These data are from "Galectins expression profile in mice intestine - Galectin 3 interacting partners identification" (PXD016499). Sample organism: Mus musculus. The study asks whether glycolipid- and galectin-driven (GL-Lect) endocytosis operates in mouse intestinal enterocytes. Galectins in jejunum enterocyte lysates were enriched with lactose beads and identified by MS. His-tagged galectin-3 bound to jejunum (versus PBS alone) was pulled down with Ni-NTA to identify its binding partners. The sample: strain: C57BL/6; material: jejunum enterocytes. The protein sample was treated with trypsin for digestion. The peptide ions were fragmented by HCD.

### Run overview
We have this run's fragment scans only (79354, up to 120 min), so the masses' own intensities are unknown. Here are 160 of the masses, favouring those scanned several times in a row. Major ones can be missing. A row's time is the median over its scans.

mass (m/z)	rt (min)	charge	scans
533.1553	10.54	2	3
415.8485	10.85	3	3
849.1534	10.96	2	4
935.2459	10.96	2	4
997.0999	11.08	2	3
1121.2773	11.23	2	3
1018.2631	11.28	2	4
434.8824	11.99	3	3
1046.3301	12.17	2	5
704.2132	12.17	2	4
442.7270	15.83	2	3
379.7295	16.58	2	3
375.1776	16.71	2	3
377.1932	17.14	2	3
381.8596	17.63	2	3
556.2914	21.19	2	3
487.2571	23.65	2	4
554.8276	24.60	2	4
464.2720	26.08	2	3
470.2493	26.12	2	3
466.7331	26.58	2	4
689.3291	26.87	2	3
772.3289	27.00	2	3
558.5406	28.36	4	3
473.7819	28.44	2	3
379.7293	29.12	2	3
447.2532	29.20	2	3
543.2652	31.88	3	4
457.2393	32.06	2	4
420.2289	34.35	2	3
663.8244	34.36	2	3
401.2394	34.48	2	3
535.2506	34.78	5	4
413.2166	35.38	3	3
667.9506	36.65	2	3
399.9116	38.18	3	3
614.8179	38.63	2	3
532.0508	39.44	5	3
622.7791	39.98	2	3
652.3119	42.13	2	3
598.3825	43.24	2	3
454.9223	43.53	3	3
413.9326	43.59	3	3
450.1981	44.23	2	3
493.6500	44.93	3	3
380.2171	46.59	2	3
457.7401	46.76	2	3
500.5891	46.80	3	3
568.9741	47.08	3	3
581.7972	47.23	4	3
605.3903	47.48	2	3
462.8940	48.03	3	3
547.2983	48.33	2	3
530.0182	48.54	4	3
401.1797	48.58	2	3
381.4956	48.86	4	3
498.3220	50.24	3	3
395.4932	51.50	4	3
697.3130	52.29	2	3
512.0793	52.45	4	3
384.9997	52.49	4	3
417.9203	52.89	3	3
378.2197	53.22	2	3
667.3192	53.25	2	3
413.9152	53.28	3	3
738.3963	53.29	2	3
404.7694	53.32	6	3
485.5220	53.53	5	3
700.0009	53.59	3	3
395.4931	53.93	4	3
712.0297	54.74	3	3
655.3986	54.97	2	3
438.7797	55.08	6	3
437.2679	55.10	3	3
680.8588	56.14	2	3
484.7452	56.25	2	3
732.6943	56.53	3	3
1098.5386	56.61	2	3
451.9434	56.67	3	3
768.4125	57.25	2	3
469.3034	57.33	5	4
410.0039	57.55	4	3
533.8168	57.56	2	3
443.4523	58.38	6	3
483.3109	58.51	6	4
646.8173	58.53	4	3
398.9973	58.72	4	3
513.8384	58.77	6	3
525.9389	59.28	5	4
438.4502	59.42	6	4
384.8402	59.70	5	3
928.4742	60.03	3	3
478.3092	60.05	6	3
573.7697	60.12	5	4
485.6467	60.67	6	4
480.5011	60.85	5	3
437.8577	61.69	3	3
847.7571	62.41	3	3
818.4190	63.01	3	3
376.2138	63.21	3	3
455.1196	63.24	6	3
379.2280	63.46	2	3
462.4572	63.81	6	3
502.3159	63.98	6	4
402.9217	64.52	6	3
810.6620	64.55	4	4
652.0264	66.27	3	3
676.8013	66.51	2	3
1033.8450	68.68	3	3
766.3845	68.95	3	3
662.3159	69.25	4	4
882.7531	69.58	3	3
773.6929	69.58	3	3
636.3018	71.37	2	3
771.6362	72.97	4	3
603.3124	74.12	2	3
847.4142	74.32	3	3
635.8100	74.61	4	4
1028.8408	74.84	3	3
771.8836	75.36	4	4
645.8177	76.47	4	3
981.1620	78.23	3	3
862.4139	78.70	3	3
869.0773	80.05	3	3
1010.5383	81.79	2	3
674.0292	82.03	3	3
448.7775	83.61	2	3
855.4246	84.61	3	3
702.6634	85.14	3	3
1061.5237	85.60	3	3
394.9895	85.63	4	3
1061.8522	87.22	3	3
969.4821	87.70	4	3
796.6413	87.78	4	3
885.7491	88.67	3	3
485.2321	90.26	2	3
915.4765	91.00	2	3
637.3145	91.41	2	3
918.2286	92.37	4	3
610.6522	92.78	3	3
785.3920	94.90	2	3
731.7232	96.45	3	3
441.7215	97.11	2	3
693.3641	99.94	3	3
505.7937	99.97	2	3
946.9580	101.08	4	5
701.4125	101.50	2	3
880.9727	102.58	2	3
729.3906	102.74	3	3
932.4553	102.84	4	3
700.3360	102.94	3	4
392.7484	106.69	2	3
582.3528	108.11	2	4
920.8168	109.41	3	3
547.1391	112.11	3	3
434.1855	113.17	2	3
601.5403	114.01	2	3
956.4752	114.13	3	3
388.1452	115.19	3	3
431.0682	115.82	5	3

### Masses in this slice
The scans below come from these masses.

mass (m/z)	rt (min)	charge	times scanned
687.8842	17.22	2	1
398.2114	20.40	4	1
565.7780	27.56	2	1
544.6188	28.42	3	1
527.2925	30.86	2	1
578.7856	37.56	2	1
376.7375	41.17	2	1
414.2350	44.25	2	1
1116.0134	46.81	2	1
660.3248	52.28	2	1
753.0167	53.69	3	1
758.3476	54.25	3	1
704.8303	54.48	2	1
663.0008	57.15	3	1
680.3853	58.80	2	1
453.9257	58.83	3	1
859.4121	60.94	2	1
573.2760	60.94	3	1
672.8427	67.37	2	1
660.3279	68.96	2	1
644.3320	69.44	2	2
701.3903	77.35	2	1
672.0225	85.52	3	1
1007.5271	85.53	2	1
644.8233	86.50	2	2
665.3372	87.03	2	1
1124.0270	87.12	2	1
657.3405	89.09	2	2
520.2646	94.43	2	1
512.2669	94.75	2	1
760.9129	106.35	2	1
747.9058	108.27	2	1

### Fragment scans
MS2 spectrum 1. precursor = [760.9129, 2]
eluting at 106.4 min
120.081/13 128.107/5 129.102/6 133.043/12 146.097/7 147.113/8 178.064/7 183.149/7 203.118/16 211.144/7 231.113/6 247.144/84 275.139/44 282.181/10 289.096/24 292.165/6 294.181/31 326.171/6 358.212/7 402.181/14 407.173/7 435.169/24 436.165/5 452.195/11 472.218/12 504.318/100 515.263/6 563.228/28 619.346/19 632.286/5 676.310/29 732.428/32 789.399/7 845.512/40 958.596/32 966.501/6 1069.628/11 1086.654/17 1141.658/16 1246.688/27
Ion assignments: 147.113 -> y1 +K, 294.181 -> y2 +F, 504.318 -> y4 +PI, 619.346 -> y5 +D, 732.428 -> y6 +L, 845.512 -> y7 +I, 958.596 -> y8 +L, 1086.654 -> y9 +Q, 1246.688 -> y10 +C[Carbamidomethyl], 275.139 -> b2 +[Delta:H(2)C(2)]-TF, 435.169 -> b3 +C[Carbamidomethyl], 563.228 -> b4 +Q, 676.310 -> b5 +L, 789.399 -> b6 +I, 129.102 -> y1-H2O, 1069.628 -> y9-NH3, 247.144 -> a2, 407.173 -> a3, 183.149 -> int. PI-CO, 211.144 -> int. PI, 289.096 -> int. C[Carbamidomethyl]Q, 326.171 -> int. LDP, 358.212 -> int. PIF, 402.181 -> int. C[Carbamidomethyl]QL, 436.165 -> int. FC[Carbamidomethyl]Q, 515.263 -> int. C[Carbamidomethyl]QLI, 120.081 -> imm F, 133.043 -> imm C(cam)
Sequence: [Delta:H(2)C(2)]-TFC[Carbamidomethyl]QLILDPIFK
Match probability: 0.85
Alternatives: something unlisted (0.15)

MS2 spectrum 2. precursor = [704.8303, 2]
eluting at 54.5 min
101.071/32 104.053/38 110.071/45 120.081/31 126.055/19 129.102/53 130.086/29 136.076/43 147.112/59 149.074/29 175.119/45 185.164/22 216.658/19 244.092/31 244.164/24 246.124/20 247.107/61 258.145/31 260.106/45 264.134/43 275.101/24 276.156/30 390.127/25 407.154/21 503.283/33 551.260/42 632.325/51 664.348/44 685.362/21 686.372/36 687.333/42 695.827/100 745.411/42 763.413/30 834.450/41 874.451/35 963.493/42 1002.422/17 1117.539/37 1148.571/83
Ion assignments: 147.112 -> y1 +K, 276.156 -> y2 +E, 503.283 -> y4 +NL, 632.325 -> y5 +E, 745.411 -> y6 +I, 874.451 -> y7 +E, 1117.539 -> y9 +DQ, 407.154 -> b3 +QYD, 129.102 -> y1-H2O, 130.086 -> y1-NH3, 258.145 -> y2-H2O, 275.101 -> b2-NH3, 390.127 -> b3-NH3, 1002.422 -> b8-H2O, 101.071 -> a1, 264.134 -> a2, 695.827 -> precursor-H2O++, 244.092 -> int. DQ, 136.076 -> imm Y
Sequence: QYDQEIENLEK
Match probability: 0.99

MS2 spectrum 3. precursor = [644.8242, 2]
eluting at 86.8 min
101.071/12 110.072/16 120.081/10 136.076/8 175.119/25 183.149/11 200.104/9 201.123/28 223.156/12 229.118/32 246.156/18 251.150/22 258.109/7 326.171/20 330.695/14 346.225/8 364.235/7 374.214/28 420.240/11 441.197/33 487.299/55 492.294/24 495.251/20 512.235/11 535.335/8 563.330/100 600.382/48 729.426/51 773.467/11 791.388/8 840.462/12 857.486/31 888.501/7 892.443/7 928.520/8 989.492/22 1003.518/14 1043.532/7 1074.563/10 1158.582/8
Ion assignments: 791.388 -> y6, 892.443 -> y7 +T, 989.492 -> y8 +P, 495.251 -> y8++, 229.118 -> b2 +N[Deamidated]L, 201.123 -> a2
Sequence: N[Deamidated]LAPTWEELSK
Match probability: 0.70
Alternatives: something unlisted (0.30)

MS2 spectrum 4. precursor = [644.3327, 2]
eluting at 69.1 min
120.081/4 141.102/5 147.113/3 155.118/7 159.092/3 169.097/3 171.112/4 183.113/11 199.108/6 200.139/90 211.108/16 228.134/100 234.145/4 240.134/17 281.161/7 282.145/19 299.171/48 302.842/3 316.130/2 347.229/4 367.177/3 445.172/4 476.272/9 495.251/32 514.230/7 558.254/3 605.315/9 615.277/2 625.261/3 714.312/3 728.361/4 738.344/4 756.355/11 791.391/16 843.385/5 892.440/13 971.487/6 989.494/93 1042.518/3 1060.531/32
Ion assignments: 147.113 -> y1 +K, 234.145 -> y2 +S, 347.229 -> y3 +L, 476.272 -> y4 +E, 605.315 -> y5 +E, 791.391 -> y6 +W, 892.440 -> y7 +T, 989.494 -> y8 +P, 495.251 -> y8++, 1060.531 -> y9 +A, 228.134 -> b2 +NL, 299.171 -> b3 +A, 971.487 -> y8-H2O, 1042.518 -> y9-H2O, 211.108 -> b2-NH3, 281.161 -> b3-H2O, 282.145 -> b3-NH3, 200.139 -> a2, 141.102 -> int. AP-CO, 169.097 -> int. AP, 171.112 -> int. PT-CO, 199.108 -> int. PT, 316.130 -> int. WE, 445.172 -> int. WEE, 514.230 -> int. PTWE, 558.254 -> int. WEEL, 756.355 -> int. PTWEEL, 159.092 -> imm W
Sequence: NLAPTWEELSK
Match probability: 0.99

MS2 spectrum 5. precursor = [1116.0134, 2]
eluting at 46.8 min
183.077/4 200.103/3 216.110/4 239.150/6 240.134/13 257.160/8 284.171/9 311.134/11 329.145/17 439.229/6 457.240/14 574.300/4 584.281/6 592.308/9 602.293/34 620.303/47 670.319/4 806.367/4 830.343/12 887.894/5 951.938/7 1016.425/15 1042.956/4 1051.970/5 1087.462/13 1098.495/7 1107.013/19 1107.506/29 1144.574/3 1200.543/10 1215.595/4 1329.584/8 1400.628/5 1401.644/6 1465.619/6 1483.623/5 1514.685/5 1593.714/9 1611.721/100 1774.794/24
Ion assignments: 284.171 -> y2 +HK, 670.319 -> y5 +QEE, 830.343 -> y6 +C[Carbamidomethyl], 1016.425 -> y7 +W, 1087.462 -> y8 +A, 1200.543 -> y9 +L, 1329.584 -> y10 +E, 1400.628 -> y11 +A, 1514.685 -> y12 +N, 1611.721 -> y13 +P, 806.367 -> y13++, 1774.794 -> y14 +Y, 887.894 -> y14++, 951.938 -> y15++ +K, 329.145 -> b3 +EAQ, 457.240 -> b4 +K, 620.303 -> b5 +Y, 1144.574 -> b10, 1215.595 -> b11 +A, 1042.956 -> b17++, 1593.714 -> y13-H2O, 183.077 -> b2-H2O, 311.134 -> b3-H2O, 439.229 -> b4-H2O, 602.293 -> b5-H2O, 592.308 -> a5, 1107.013 -> precursor-H2O++, 1107.506 -> precursor-NH3++, 200.103 -> int. AQ, 257.160 -> int. QK
Sequence: EAQKYPNAELAWC[Carbamidomethyl]QEEHK
Match probability: 0.99

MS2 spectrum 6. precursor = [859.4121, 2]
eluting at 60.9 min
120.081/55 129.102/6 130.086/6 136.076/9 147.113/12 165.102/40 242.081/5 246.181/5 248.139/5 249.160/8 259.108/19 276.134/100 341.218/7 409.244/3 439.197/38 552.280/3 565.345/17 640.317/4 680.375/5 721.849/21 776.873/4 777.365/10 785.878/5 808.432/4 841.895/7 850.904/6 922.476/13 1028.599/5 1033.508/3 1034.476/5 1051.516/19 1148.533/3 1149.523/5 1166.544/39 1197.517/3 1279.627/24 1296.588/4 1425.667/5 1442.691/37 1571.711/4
Ion assignments: 147.113 -> y1 +K, 246.181 -> y2 +V, 409.244 -> y3 +Y, 565.345 -> y4 +R, 680.375 -> y5 +D, 808.432 -> y6 +Q, 922.476 -> y7 +N, 1051.516 -> y8 +E, 1166.544 -> y9 +D, 1279.627 -> y10 +I, 640.317 -> y10++, 1442.691 -> y11 +Y, 721.849 -> y11++, 785.878 -> y12++ +Q, 276.134 -> b2 +FQ, 439.197 -> b3 +Y, 552.280 -> b4 +I, 1571.711 -> b12, 129.102 -> y1-H2O, 130.086 -> y1-NH3, 1033.508 -> y8-H2O, 1148.533 -> y9-H2O, 1149.523 -> y9-NH3, 1425.667 -> y11-NH3, 776.873 -> y12-H2O++, 259.108 -> b2-NH3, 248.139 -> a2, 850.904 -> precursor-NH3++, 120.081 -> imm F, 136.076 -> imm Y
Sequence: FQYIDENQDRYVK
Match probability: 0.99

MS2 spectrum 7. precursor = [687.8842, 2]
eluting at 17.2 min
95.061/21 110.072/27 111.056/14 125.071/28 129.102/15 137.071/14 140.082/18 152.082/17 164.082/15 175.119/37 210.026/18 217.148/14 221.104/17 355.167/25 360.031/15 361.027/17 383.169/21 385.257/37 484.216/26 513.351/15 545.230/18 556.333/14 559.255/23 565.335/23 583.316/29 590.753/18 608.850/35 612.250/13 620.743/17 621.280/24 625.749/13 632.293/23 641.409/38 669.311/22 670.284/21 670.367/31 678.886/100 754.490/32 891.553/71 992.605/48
Ion assignments: 175.119 -> y1 +R, 385.257 -> y3 +PL, 513.351 -> y4 +K, 641.409 -> y5 +Q, 754.490 -> y6 +I, 891.553 -> y7 +H, 992.605 -> y8 +T, 565.335 -> y9++ +H, 608.850 -> y10++ +S, 383.169 -> b4, 484.216 -> b5 +T, 621.280 -> b6 +H, 556.333 -> y9-H2O++, 678.886 -> precursor-H2O++, 110.072 -> imm H
Sequence: SASHTHIQKPLR
Match probability: 0.99

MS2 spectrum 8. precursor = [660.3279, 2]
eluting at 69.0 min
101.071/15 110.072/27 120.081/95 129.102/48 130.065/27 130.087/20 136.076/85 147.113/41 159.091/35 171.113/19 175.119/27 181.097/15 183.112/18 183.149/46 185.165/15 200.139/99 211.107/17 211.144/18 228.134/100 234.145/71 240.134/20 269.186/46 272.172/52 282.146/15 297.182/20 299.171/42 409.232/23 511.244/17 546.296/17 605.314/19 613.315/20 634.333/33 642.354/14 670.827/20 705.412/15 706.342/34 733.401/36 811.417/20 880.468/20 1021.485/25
Against scan 4, the neutral mass is about 31.99 Da heavier. Shared peaks include scan 4's b2, b3, y1, y2 and y5. Moved by the same mass, divided by the ion's charge: that scan's y8 to 1021.485, y8++ to 511.244.
Ion assignments: 147.113 -> y1 +K, 234.145 -> y2 +S, 605.314 -> y5 +EEL, 1021.485 -> y8 +PTW[Dioxidation], 511.244 -> y8++, 228.134 -> b2 +NL, 299.171 -> b3 +A, 129.102 -> y1-H2O, 130.087 -> y1-NH3, 211.107 -> b2-NH3, 282.146 -> b3-NH3, 200.139 -> a2, 159.091 -> imm W
Sequence: NLAPTW[Dioxidation]EELSK
Match probability: 0.85
Alternatives: something unlisted (0.15)

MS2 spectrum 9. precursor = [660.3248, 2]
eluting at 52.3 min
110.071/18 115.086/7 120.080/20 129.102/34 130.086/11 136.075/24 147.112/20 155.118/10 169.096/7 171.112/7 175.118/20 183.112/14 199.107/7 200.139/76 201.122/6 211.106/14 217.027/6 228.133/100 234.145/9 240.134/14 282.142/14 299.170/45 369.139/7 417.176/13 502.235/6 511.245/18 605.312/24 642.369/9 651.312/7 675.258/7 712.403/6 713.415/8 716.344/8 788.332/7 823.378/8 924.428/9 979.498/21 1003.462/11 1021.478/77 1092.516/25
Same precursor as scan 8, but 17 min earlier. Shared peaks include that scan's b2, b3, y1, y2, y5, y8 and y8++.
Ion assignments: 147.112 -> y1 +K, 234.145 -> y2 +S, 605.312 -> y5 +EEL, 823.378 -> y6 +W[Dioxidation], 924.428 -> y7 +T, 1021.478 -> y8 +P, 511.245 -> y8++, 1092.516 -> y9 +A, 228.133 -> b2 +NL, 299.170 -> b3 +A, 129.102 -> y1-H2O, 130.086 -> y1-NH3, 1003.462 -> y8-H2O, 502.235 -> y8-H2O++, 211.106 -> b2-NH3, 282.142 -> b3-NH3, 200.139 -> a2, 169.096 -> int. AP, 171.112 -> int. PT-CO, 183.112 -> int. LS-H2O, 199.107 -> int. PT, 201.122 -> int. LS, 417.176 -> int. PTW[Dioxidation], 675.258 -> int. PTW[Dioxidation]EE
Sequence: NLAPTW[Dioxidation]EELSK
Match probability: 0.90

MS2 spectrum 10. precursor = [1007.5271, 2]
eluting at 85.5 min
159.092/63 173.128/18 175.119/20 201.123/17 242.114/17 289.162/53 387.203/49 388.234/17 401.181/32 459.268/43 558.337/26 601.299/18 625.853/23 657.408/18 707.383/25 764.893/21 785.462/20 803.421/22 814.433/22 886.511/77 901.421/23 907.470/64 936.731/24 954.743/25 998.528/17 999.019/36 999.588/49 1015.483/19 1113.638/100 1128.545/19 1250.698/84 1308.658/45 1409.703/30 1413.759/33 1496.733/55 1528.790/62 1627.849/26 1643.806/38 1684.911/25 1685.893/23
Ion assignments: 175.119 -> y1 +R, 289.162 -> y3 +GG, 388.234 -> y4 +V, 459.268 -> y5 +A, 558.337 -> y6 +V, 657.408 -> y7 +V, 785.462 -> y8 +Q, 886.511 -> y9 +T, 999.588 -> y10 +I, 1113.638 -> y11 +N, 1250.698 -> y12 +H, 625.853 -> y12++, 1413.759 -> y13 +Y, 707.383 -> y13++, 1528.790 -> y14 +D, 764.893 -> y14++, 1627.849 -> y15 +V, 814.433 -> y15++, 907.470 -> y16++ +W, 201.123 -> b2 +TV, 387.203 -> b3 +W, 601.299 -> b5 +VD, 901.421 -> b7 +YH, 1128.545 -> b9 +NI, 173.128 -> a2, 998.528 -> precursor-H2O++, 999.019 -> precursor-NH3++, 401.181 -> int. WVD, 159.092 -> imm W
Sequence: TVWVDYHNITQVVAVGGR
Match probability: 0.99
Probably mixed in: ASTIFSTGSDSAFQVTQIR (2+, m/z 1008.51): 1308.658 -> y12, 1409.703 -> y13, 1496.733 -> y14, 1643.806 -> y15

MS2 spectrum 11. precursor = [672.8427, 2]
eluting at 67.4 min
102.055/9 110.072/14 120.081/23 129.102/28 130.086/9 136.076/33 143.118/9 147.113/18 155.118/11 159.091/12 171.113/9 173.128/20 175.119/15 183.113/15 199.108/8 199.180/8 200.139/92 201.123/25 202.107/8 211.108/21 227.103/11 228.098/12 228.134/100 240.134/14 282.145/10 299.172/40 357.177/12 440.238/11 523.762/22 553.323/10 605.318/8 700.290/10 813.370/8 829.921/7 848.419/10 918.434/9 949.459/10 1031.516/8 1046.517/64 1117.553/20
Ion assignments: 147.113 -> y1 +K, 848.419 -> y6, 949.459 -> y7 +T, 1046.517 -> y8 +P, 523.762 -> y8++, 1117.553 -> y9 +A, 228.134 -> b2 +NL, 299.172 -> b3 +A, 129.102 -> y1-H2O, 130.086 -> y1-NH3, 211.108 -> b2-NH3, 282.145 -> b3-NH3, 200.139 -> a2, 171.113 -> int. PT-CO, 173.128 -> int. LS-CO, 183.113 -> int. LS-H2O, 199.108 -> int. PT, 201.123 -> int. LS, 700.290 -> int. PTWE[Carbamidomethyl]E, 102.055 -> imm E, 159.091 -> imm W
Sequence: NLAPTWE[Carbamidomethyl]ELSK
Match probability: 0.30
Alternatives: NLAPTWEE[Carbamidomethyl]LSK (0.30); something unlisted (0.40)

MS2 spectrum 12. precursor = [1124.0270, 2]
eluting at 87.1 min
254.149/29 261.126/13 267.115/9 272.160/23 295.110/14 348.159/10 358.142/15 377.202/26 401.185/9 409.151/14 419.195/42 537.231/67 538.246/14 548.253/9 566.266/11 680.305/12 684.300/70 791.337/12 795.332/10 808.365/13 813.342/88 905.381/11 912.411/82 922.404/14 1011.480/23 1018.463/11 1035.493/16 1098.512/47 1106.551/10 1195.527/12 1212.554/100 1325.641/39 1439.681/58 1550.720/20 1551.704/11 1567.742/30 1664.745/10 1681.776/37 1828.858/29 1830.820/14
Ion assignments: 377.202 -> y3 +TEK, 537.231 -> y4 +C[Carbamidomethyl], 684.300 -> y5 +F, 813.342 -> y6 +E, 912.411 -> y7 +V, 1011.480 -> y8 +V, 1098.512 -> y9 +S, 1212.554 -> y10 +N, 1325.641 -> y11 +I, 1439.681 -> y12 +N, 1567.742 -> y13 +Q, 1681.776 -> y14 +N, 1828.858 -> y15 +F, 272.160 -> b3 +ASI, 419.195 -> b4 +M[Oxidation], 566.266 -> b5 +F, 680.305 -> b6 +N, 808.365 -> b7 +Q, 922.404 -> b8 +N, 1035.493 -> b9 +I, 795.332 -> y6-H2O, 1195.527 -> y10-NH3, 1550.720 -> y13-NH3, 1664.745 -> y14-NH3, 254.149 -> b3-H2O, 401.185 -> b4-H2O, 548.253 -> b5-H2O, 791.337 -> b7-NH3, 905.381 -> b8-NH3, 1018.463 -> b9-NH3, 261.126 -> int. IM[Oxidation], 267.115 -> int. M[Oxidation]F-CO, 295.110 -> int. M[Oxidation]F, 348.159 -> int. SIM[Oxidation], 409.151 -> int. M[Oxidation]FN
Sequence: ASIM[Oxidation]FNQNINSVVEFC[Carbamidomethyl]TEK
Match probability: 0.99

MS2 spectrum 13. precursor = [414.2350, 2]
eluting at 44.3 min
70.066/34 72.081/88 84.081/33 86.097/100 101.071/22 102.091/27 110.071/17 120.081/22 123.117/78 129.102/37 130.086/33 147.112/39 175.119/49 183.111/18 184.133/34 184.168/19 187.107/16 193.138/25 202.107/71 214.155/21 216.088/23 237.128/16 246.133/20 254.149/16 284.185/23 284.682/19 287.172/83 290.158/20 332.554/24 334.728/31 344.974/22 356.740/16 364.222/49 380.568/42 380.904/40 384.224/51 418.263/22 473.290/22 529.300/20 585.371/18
Ion assignments: 147.112 -> y1 +K, 418.263 -> y4 +ASI, 129.102 -> y1-H2O, 130.086 -> y1-NH3, 529.300 -> y5-NH3, 254.149 -> a3, 72.081 -> imm V, 84.081 -> imm K-NH3, 86.097 -> imm L/I, 101.071 -> imm Q
Sequence: [Gln->pyro-Glu]-QAVQASIK
Match probability: 0.90

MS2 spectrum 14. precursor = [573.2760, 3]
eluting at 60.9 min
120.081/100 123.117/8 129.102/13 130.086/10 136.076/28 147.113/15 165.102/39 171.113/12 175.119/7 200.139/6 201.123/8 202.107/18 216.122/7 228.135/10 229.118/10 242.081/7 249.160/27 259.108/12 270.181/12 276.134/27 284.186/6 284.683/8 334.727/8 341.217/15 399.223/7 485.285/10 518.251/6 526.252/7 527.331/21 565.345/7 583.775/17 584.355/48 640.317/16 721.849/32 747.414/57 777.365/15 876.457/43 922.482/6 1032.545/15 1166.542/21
The same neutral mass as scan 6, at another charge and at about the same time. Recurring here: that scan's b2, y1, y4, y7, y9, y10++ and y11++.
Ion assignments: 147.113 -> y1 +K, 565.345 -> y4 +RYV, 922.482 -> y7 +NQD, 1166.542 -> y9 +DE, 583.775 -> y9++, 640.317 -> y10++ +I, 721.849 -> y11++ +Y, 276.134 -> b2 +FQ, 129.102 -> y1-H2O, 130.086 -> y1-NH3, 259.108 -> b2-NH3, 201.123 -> int. ID-CO, 229.118 -> int. ID, 120.081 -> imm F, 136.076 -> imm Y
Sequence: FQYIDENQDRYVK
Match probability: 0.99

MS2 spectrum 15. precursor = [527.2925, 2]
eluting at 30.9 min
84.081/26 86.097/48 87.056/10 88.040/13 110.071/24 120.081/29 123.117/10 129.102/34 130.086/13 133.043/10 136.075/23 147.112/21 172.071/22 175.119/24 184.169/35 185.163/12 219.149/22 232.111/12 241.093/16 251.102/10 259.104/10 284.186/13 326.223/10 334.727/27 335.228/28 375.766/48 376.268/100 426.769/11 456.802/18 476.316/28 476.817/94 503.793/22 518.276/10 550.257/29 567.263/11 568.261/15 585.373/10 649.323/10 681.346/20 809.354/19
Ion assignments: nothing assigned
Sequence: no reliable match

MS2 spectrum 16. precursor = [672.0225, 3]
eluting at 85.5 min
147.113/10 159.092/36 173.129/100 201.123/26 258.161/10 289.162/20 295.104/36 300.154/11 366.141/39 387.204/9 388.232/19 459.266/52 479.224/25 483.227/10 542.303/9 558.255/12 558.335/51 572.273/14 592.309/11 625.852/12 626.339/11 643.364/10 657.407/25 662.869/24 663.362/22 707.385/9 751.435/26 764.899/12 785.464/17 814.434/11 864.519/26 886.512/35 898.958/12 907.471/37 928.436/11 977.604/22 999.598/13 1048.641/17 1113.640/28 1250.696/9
Same neutral mass as scan 10, in a different charge state and at about the same time. Shared peaks include that scan's y10, y11, y12, y12++, y13++, y14++, y15++ and y16++.
Ion assignments: 289.162 -> y3 +GGR, 388.232 -> y4 +V, 459.266 -> y5 +A, 558.335 -> y6 +V, 657.407 -> y7 +V, 785.464 -> y8 +Q, 886.512 -> y9 +T, 999.598 -> y10 +I, 1113.640 -> y11 +N, 1250.696 -> y12 +H, 625.852 -> y12++, 707.385 -> y13++ +Y, 764.899 -> y14++ +D, 814.434 -> y15++ +V, 907.471 -> y16++ +W, 201.123 -> b2 +TV, 387.204 -> b3 +W, 898.958 -> y16-NH3++, 173.129 -> a2, 159.092 -> imm W
Sequence: TVWVDYHNITQVVAVGGR
Match probability: 0.99

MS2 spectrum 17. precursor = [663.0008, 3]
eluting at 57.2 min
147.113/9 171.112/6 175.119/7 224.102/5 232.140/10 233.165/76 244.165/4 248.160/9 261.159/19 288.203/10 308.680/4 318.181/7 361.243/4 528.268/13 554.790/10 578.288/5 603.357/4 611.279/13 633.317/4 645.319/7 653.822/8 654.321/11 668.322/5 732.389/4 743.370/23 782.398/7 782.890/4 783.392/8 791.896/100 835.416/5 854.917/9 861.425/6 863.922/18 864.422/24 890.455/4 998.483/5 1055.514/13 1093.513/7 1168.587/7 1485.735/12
Ion assignments: 147.113 -> y1 +K, 248.160 -> y2 +T, 361.243 -> y3 +L, 732.389 -> y7, 861.425 -> y8 +E, 998.483 -> y9 +H, 1055.514 -> y10 +G, 1168.587 -> y11 +I, 1485.735 -> y14 +PGY, 743.370 -> y14++, 791.896 -> y15++ +P, 835.416 -> y16++ +S, 863.922 -> y17++ +G, 261.159 -> b2 +FI, 318.181 -> b3 +G, 782.890 -> y15-H2O++, 783.392 -> y15-NH3++, 854.917 -> y17-H2O++, 233.165 -> a2, 171.112 -> int. IG, 864.422 -> y17++ isotope
Sequence: FIGSPPGYIGHEEGGQLTK
Match probability: 0.99

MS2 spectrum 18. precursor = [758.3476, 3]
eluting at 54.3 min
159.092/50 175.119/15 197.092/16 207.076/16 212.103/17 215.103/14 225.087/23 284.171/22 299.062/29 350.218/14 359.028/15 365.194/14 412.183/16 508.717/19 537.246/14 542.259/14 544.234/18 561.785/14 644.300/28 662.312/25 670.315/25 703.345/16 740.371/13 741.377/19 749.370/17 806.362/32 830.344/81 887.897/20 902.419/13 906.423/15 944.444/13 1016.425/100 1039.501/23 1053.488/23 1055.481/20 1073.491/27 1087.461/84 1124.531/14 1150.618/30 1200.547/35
Compared with scan 5, this peptide measures about 42.01 Da heavier. Shared peaks include that scan's y2, y5, y6, y7, y8, y9, y13++ and y14++. Shifted by that mass: that scan's b5 to 662.312.
Ion assignments: 284.171 -> y2 +HK, 542.259 -> y4 +EE, 670.315 -> y5 +Q, 830.344 -> y6 +C[Carbamidomethyl], 1016.425 -> y7 +W, 508.717 -> y7++, 1087.461 -> y8 +A, 544.234 -> y8++, 1200.547 -> y9 +L, 806.362 -> y13++, 887.897 -> y14++ +Y, 662.312 -> b5, 944.444 -> b8 +PNA, 1073.491 -> b9 +E, 537.246 -> b9++, 225.087 -> b2-H2O, 644.300 -> b5-H2O, 1055.481 -> b9-H2O, 215.103 -> a2, 212.103 -> int. PN, 412.183 -> int. PNAE, 159.092 -> imm W
Sequence: [Acetyl]-EAQKYPNAELAWC[Carbamidomethyl]QEEHK
Match probability: 0.75
Alternatives: something unlisted (0.25)

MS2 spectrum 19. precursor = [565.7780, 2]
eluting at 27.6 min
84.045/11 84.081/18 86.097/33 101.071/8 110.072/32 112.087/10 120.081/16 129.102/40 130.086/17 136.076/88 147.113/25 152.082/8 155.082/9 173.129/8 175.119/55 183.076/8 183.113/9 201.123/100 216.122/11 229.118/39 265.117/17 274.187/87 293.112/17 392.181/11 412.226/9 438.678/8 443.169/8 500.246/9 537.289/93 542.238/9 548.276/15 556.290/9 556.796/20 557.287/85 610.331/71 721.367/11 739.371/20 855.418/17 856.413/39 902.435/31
Ion assignments: 147.113 -> y1 +K, 412.226 -> y4 +HGA, 610.331 -> y6 +PT, 739.371 -> y7 +E, 902.435 -> y8 +Y, 229.118 -> b2 +DL, 392.181 -> b3 +Y, 129.102 -> y1-H2O, 130.086 -> y1-NH3, 721.367 -> y7-H2O, 201.123 -> a2, 265.117 -> int. YE-CO, 293.112 -> int. YE, 84.045 -> imm E-H2O, 84.081 -> imm K-NH3, 86.097 -> imm L/I, 110.072 -> imm H, 136.076 -> imm Y
Sequence: DLYEPTHGAK
Match probability: 0.99

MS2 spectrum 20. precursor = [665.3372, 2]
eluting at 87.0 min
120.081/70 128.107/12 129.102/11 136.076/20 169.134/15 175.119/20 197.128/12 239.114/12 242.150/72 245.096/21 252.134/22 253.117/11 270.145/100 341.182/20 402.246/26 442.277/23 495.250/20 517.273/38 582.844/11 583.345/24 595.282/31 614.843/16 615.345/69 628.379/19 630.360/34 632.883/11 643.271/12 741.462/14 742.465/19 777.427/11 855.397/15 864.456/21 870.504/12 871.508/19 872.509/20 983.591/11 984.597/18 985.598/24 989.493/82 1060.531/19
Ion assignments: nothing assigned
Sequence: no confident match

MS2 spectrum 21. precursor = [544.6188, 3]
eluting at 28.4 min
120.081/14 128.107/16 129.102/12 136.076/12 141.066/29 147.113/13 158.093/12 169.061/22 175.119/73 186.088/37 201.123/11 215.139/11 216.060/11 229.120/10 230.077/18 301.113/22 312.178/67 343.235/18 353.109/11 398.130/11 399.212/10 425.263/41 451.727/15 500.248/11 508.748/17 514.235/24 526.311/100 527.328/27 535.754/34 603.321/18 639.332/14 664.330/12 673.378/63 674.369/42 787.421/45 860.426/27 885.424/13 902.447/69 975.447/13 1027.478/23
Ion assignments: 175.119 -> y1 +R, 399.212 -> y3 +HS, 664.330 -> y5 +HQ, 639.332 -> y10++, 158.093 -> y1-NH3, 128.107 -> a1, 136.076 -> imm Y
Sequence: [Acetyl]-LAQHITYVHQHSR
Match probability: 0.30
Alternatives: something unlisted (0.70)

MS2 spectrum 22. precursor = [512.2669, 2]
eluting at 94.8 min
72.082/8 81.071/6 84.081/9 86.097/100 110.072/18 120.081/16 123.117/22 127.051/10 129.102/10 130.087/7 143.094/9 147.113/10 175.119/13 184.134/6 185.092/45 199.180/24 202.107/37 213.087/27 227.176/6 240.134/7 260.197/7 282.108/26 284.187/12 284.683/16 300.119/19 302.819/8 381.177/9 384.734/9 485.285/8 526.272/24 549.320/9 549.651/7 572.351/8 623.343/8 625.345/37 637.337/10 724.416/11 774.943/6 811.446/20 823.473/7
Ion assignments: 175.119 -> y1 +R, 526.272 -> y4 +GFF, 625.345 -> y5 +V, 724.416 -> y6 +V, 811.446 -> y7 +S, 213.087 -> b2 +[Delta:H(2)C(2)]-DA, 300.119 -> b3 +S, 282.108 -> b3-H2O, 381.177 -> b4-H2O, 185.092 -> a2, 72.082 -> imm V, 120.081 -> imm F
Sequence: [Delta:H(2)C(2)]-DASVVGFFR
Match probability: 0.80
Alternatives: something unlisted (0.20)

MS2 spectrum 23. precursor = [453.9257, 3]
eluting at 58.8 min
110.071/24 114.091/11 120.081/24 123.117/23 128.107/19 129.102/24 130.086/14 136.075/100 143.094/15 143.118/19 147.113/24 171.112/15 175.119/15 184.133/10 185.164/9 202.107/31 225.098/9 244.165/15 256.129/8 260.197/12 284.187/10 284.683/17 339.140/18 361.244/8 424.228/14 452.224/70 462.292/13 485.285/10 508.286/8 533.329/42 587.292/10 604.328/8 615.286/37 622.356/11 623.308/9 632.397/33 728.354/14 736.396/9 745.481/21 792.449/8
Ion assignments: 147.113 -> y1 +K, 260.197 -> y2 +L, 361.244 -> y3 +T, 462.292 -> y4 +T, 533.329 -> y5 +A, 632.397 -> y6 +V, 745.481 -> y7 +L, 225.098 -> b2 +HS, 339.140 -> b3 +N, 452.224 -> b4 +L, 615.286 -> b5 +Y, 129.102 -> y1-H2O, 130.086 -> y1-NH3, 424.228 -> a4, 587.292 -> a5, 143.118 -> int. VA-CO, 171.112 -> int. VA, 110.071 -> imm H, 136.075 -> imm Y
Sequence: HSNLYLVATTLK
Match probability: 0.99

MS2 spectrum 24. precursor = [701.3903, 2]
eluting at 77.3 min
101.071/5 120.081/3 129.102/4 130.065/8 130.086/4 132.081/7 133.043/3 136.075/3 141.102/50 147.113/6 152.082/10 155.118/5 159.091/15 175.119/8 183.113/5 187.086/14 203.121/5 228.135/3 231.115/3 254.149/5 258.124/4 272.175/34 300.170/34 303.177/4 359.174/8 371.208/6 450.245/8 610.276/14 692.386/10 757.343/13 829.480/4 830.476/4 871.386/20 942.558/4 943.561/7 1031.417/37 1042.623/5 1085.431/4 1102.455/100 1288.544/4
Ion assignments: nothing assigned
Sequence: not identified

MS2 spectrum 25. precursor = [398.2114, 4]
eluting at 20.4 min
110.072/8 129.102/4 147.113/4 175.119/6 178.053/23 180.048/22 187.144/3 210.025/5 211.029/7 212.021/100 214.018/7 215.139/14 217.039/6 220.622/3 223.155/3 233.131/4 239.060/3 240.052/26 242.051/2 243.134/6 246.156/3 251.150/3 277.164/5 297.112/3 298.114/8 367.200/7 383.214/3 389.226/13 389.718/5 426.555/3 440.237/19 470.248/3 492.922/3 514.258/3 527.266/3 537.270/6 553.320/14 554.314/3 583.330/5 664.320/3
Ion assignments: 175.119 -> y1 +R, 527.266 -> y4 +QHS, 664.320 -> y5 +H, 514.258 -> y8++ +TYV, 426.555 -> y10+++ +HI, 492.922 -> y12+++ +AQ, 110.072 -> imm H
Sequence: LAQHITYVHQHSR
Match probability: 0.90

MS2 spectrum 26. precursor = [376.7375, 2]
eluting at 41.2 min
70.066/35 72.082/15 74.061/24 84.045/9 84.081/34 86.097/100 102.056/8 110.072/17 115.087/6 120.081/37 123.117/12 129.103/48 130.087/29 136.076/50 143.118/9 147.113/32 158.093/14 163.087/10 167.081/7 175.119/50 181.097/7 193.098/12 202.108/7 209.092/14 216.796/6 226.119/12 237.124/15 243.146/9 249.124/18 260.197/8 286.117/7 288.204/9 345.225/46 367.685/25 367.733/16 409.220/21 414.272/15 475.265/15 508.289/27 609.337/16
Ion assignments: 147.113 -> y1 +K, 260.197 -> y2 +L, 414.272 -> y4 +PG, 226.119 -> b2 +QP, 129.103 -> y1-H2O, 130.087 -> y1-NH3, 209.092 -> b2-NH3, 475.265 -> b5-H2O, 367.733 -> precursor-H2O++, 70.066 -> imm P, 84.045 -> imm Q-NH3, 84.081 -> imm K-NH3, 86.097 -> imm L/I
Sequence: QPLPGLK
Match probability: 0.95

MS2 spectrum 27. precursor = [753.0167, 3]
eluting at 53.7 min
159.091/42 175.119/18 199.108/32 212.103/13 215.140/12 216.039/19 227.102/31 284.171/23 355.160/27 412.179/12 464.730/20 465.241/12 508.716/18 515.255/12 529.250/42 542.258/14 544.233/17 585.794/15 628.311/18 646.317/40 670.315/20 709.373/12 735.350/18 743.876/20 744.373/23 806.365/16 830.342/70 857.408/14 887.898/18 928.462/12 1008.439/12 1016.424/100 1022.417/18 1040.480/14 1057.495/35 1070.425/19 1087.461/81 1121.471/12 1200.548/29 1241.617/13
Against scan 5, the neutral mass is about 26.02 Da heavier. Shared peaks include that scan's y2, y5, y6, y7, y8, y9, y13++ and y14++. Shifted by that mass: scan 5's b3 to 355.160, b5 to 646.317, b11 to 1241.617.
Ion assignments: 284.171 -> y2 +HK, 542.258 -> y4 +EE, 670.315 -> y5 +Q, 830.342 -> y6 +C[Carbamidomethyl], 1016.424 -> y7 +W, 508.716 -> y7++, 1087.461 -> y8 +A, 544.233 -> y8++, 1200.548 -> y9 +L, 806.365 -> y13++, 887.898 -> y14++ +Y, 227.102 -> b2 +[Delta:H(2)C(2)]-EA, 355.160 -> b3 +Q, 646.317 -> b5 +KY, 857.408 -> b7 +PN, 928.462 -> b8 +A, 464.730 -> b8++, 1057.495 -> b9 +E, 529.250 -> b9++, 585.794 -> b10++ +L, 1241.617 -> b11 +A, 1070.425 -> y8-NH3, 465.241 -> b4-H2O, 628.311 -> b5-H2O, 1040.480 -> b9-NH3, 199.108 -> a2, 212.103 -> int. PN, 412.179 -> int. PNAE, 159.091 -> imm W
Sequence: [Delta:H(2)C(2)]-EAQKYPNAELAWC[Carbamidomethyl]QEEHK
Match probability: 0.90

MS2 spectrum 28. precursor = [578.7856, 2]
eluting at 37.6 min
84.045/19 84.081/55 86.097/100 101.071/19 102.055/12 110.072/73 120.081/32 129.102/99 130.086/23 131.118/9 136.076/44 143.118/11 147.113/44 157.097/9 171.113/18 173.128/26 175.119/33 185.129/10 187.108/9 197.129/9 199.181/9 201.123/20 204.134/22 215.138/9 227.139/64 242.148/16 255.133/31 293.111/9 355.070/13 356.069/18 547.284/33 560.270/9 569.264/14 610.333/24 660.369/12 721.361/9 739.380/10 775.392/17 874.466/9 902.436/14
Ion assignments: 147.113 -> y1 +K, 610.333 -> y6, 739.380 -> y7 +E, 902.436 -> y8 +Y, 255.133 -> b2 +[Delta:H(2)C(2)]-DL, 129.102 -> y1-H2O, 130.086 -> y1-NH3, 201.123 -> y2-NH3, 721.361 -> y7-H2O, 227.139 -> a2, 293.111 -> int. YE, 84.045 -> imm E-H2O, 84.081 -> imm K-NH3, 86.097 -> imm L/I, 102.055 -> imm E, 110.072 -> imm H, 136.076 -> imm Y
Sequence: [Delta:H(2)C(2)]-DLYEPTHGAK
Match probability: 0.35
Alternatives: something unlisted (0.65)

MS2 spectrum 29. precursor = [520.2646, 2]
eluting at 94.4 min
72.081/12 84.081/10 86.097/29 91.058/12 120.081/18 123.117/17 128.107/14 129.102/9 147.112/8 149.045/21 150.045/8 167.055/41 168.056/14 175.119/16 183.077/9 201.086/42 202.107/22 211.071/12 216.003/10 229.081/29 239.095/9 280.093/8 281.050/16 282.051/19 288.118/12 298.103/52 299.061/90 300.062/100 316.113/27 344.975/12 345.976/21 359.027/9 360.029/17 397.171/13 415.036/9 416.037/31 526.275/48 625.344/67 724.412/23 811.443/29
Ion assignments: 175.119 -> y1 +R, 526.275 -> y4 +GFF, 625.344 -> y5 +V, 724.412 -> y6 +V, 811.443 -> y7 +S, 229.081 -> b2 +[Acetyl]-DA, 316.113 -> b3 +S, 211.071 -> b2-H2O, 298.103 -> b3-H2O, 397.171 -> b4-H2O, 201.086 -> a2, 288.118 -> a3, 72.081 -> imm V, 120.081 -> imm F
Sequence: [Acetyl]-DASVVGFFR
Match probability: 0.80
Alternatives: something unlisted (0.20)

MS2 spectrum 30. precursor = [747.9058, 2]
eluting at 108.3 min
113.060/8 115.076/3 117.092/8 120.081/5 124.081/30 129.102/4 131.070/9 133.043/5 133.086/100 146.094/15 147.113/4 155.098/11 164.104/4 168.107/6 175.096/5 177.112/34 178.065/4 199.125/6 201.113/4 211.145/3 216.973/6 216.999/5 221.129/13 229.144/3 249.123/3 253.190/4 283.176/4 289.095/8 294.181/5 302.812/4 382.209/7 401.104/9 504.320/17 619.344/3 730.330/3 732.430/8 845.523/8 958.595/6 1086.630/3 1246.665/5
Against scan 1, this peptide measures about 26.01 Da lighter. Shared peaks include that scan's y1, y2, y4, y5, y6, y7 and y8. Moved by the same mass: that scan's b2 to 249.123.
Ion assignments: 147.113 -> y1 +K, 294.181 -> y2 +F, 504.320 -> y4 +PI, 619.344 -> y5 +D, 732.430 -> y6 +L, 845.523 -> y7 +I, 958.595 -> y8 +L, 249.123 -> b2 +TF, 129.102 -> y1-H2O, 221.129 -> a2, 120.081 -> imm F, 133.043 -> imm C(cam)
Sequence: TFC[Carbamidomethyl]QLILDPIFK
Match probability: 0.99

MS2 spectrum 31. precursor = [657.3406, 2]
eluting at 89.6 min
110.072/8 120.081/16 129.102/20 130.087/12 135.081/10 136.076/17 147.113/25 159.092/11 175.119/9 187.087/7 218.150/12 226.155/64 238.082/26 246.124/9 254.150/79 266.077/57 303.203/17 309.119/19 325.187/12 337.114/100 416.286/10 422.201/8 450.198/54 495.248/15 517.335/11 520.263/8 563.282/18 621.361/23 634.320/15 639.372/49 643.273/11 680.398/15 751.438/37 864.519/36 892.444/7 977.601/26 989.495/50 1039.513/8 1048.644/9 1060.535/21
Ion assignments: 147.113 -> y1 +K, 892.444 -> y7, 989.495 -> y8 +P, 495.248 -> y8++, 1060.535 -> y9 +A, 254.150 -> b2 +[Delta:H(2)C(2)]-NL, 325.187 -> b3 +A, 129.102 -> y1-H2O, 130.087 -> y1-NH3, 226.155 -> a2, 643.273 -> int. PTWEE, 159.092 -> imm W
Sequence: [Delta:H(2)C(2)]-NLAPTWEELSK
Match probability: 0.30
Alternatives: something unlisted (0.70)

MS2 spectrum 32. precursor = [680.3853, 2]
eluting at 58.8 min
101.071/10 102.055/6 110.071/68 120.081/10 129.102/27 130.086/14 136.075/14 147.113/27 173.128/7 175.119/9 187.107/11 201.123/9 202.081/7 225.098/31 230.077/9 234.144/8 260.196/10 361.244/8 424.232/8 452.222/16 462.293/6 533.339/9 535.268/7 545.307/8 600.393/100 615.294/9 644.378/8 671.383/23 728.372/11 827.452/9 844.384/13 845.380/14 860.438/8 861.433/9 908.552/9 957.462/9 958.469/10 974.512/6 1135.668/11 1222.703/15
The same neutral mass as scan 23, at another charge and at about the same time. The peaks in common include that scan's b2, b4, b5, y1, y2, y3 and y4.
Ion assignments: 147.113 -> y1 +K, 260.196 -> y2 +L, 361.244 -> y3 +T, 462.293 -> y4 +T, 908.552 -> y8, 1135.668 -> y10 +NL, 1222.703 -> y11 +S, 225.098 -> b2 +HS, 452.222 -> b4 +NL, 615.294 -> b5 +Y, 728.372 -> b6 +L, 827.452 -> b7 +V, 129.102 -> y1-H2O, 130.086 -> y1-NH3, 424.232 -> a4, 671.383 -> precursor-H2O++, 202.081 -> int. SN, 110.071 -> imm H, 136.075 -> imm Y
Sequence: HSNLYLVATTLK
Match probability: 0.99

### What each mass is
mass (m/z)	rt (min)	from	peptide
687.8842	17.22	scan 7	SASHTHIQKPLR
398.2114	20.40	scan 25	LAQHITYVHQHSR
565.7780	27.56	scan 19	DLYEPTHGAK
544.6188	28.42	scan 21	[Acetyl]-LAQHITYVHQHSR (only a guess)
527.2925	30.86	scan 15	unlabelled
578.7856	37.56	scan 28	[Delta:H(2)C(2)]-DLYEPTHGAK (only a guess)
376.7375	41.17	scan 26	QPLPGLK
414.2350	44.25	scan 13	[Gln->pyro-Glu]-QAVQASIK
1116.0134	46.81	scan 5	EAQKYPNAELAWC[Carbamidomethyl]QEEHK
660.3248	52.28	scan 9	NLAPTW[Dioxidation]EELSK
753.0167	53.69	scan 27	[Delta:H(2)C(2)]-EAQKYPNAELAWC[Carbamidomethyl]QEEHK
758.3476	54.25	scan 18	[Acetyl]-EAQKYPNAELAWC[Carbamidomethyl]QEEHK (uncertain)
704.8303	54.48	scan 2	QYDQEIENLEK
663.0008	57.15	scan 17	FIGSPPGYIGHEEGGQLTK
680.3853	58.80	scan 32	HSNLYLVATTLK
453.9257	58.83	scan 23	HSNLYLVATTLK
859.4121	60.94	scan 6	FQYIDENQDRYVK
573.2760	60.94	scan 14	FQYIDENQDRYVK
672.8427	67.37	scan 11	NLAPTWE[Carbamidomethyl]ELSK (only a guess)
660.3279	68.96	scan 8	NLAPTW[Dioxidation]EELSK
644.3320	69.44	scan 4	NLAPTWEELSK
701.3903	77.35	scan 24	unlabelled
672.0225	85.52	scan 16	TVWVDYHNITQVVAVGGR
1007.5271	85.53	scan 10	TVWVDYHNITQVVAVGGR
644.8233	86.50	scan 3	N[Deamidated]LAPTWEELSK (uncertain)
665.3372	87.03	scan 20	unlabelled
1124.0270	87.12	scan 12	ASIM[Oxidation]FNQNINSVVEFC[Carbamidomethyl]TEK
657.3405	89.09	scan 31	[Delta:H(2)C(2)]-NLAPTWEELSK (only a guess)
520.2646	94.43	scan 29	[Acetyl]-DASVVGFFR (uncertain)
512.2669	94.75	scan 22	[Delta:H(2)C(2)]-DASVVGFFR (uncertain)
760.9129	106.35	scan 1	[Delta:H(2)C(2)]-TFC[Carbamidomethyl]QLILDPIFK
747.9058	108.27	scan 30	TFC[Carbamidomethyl]QLILDPIFK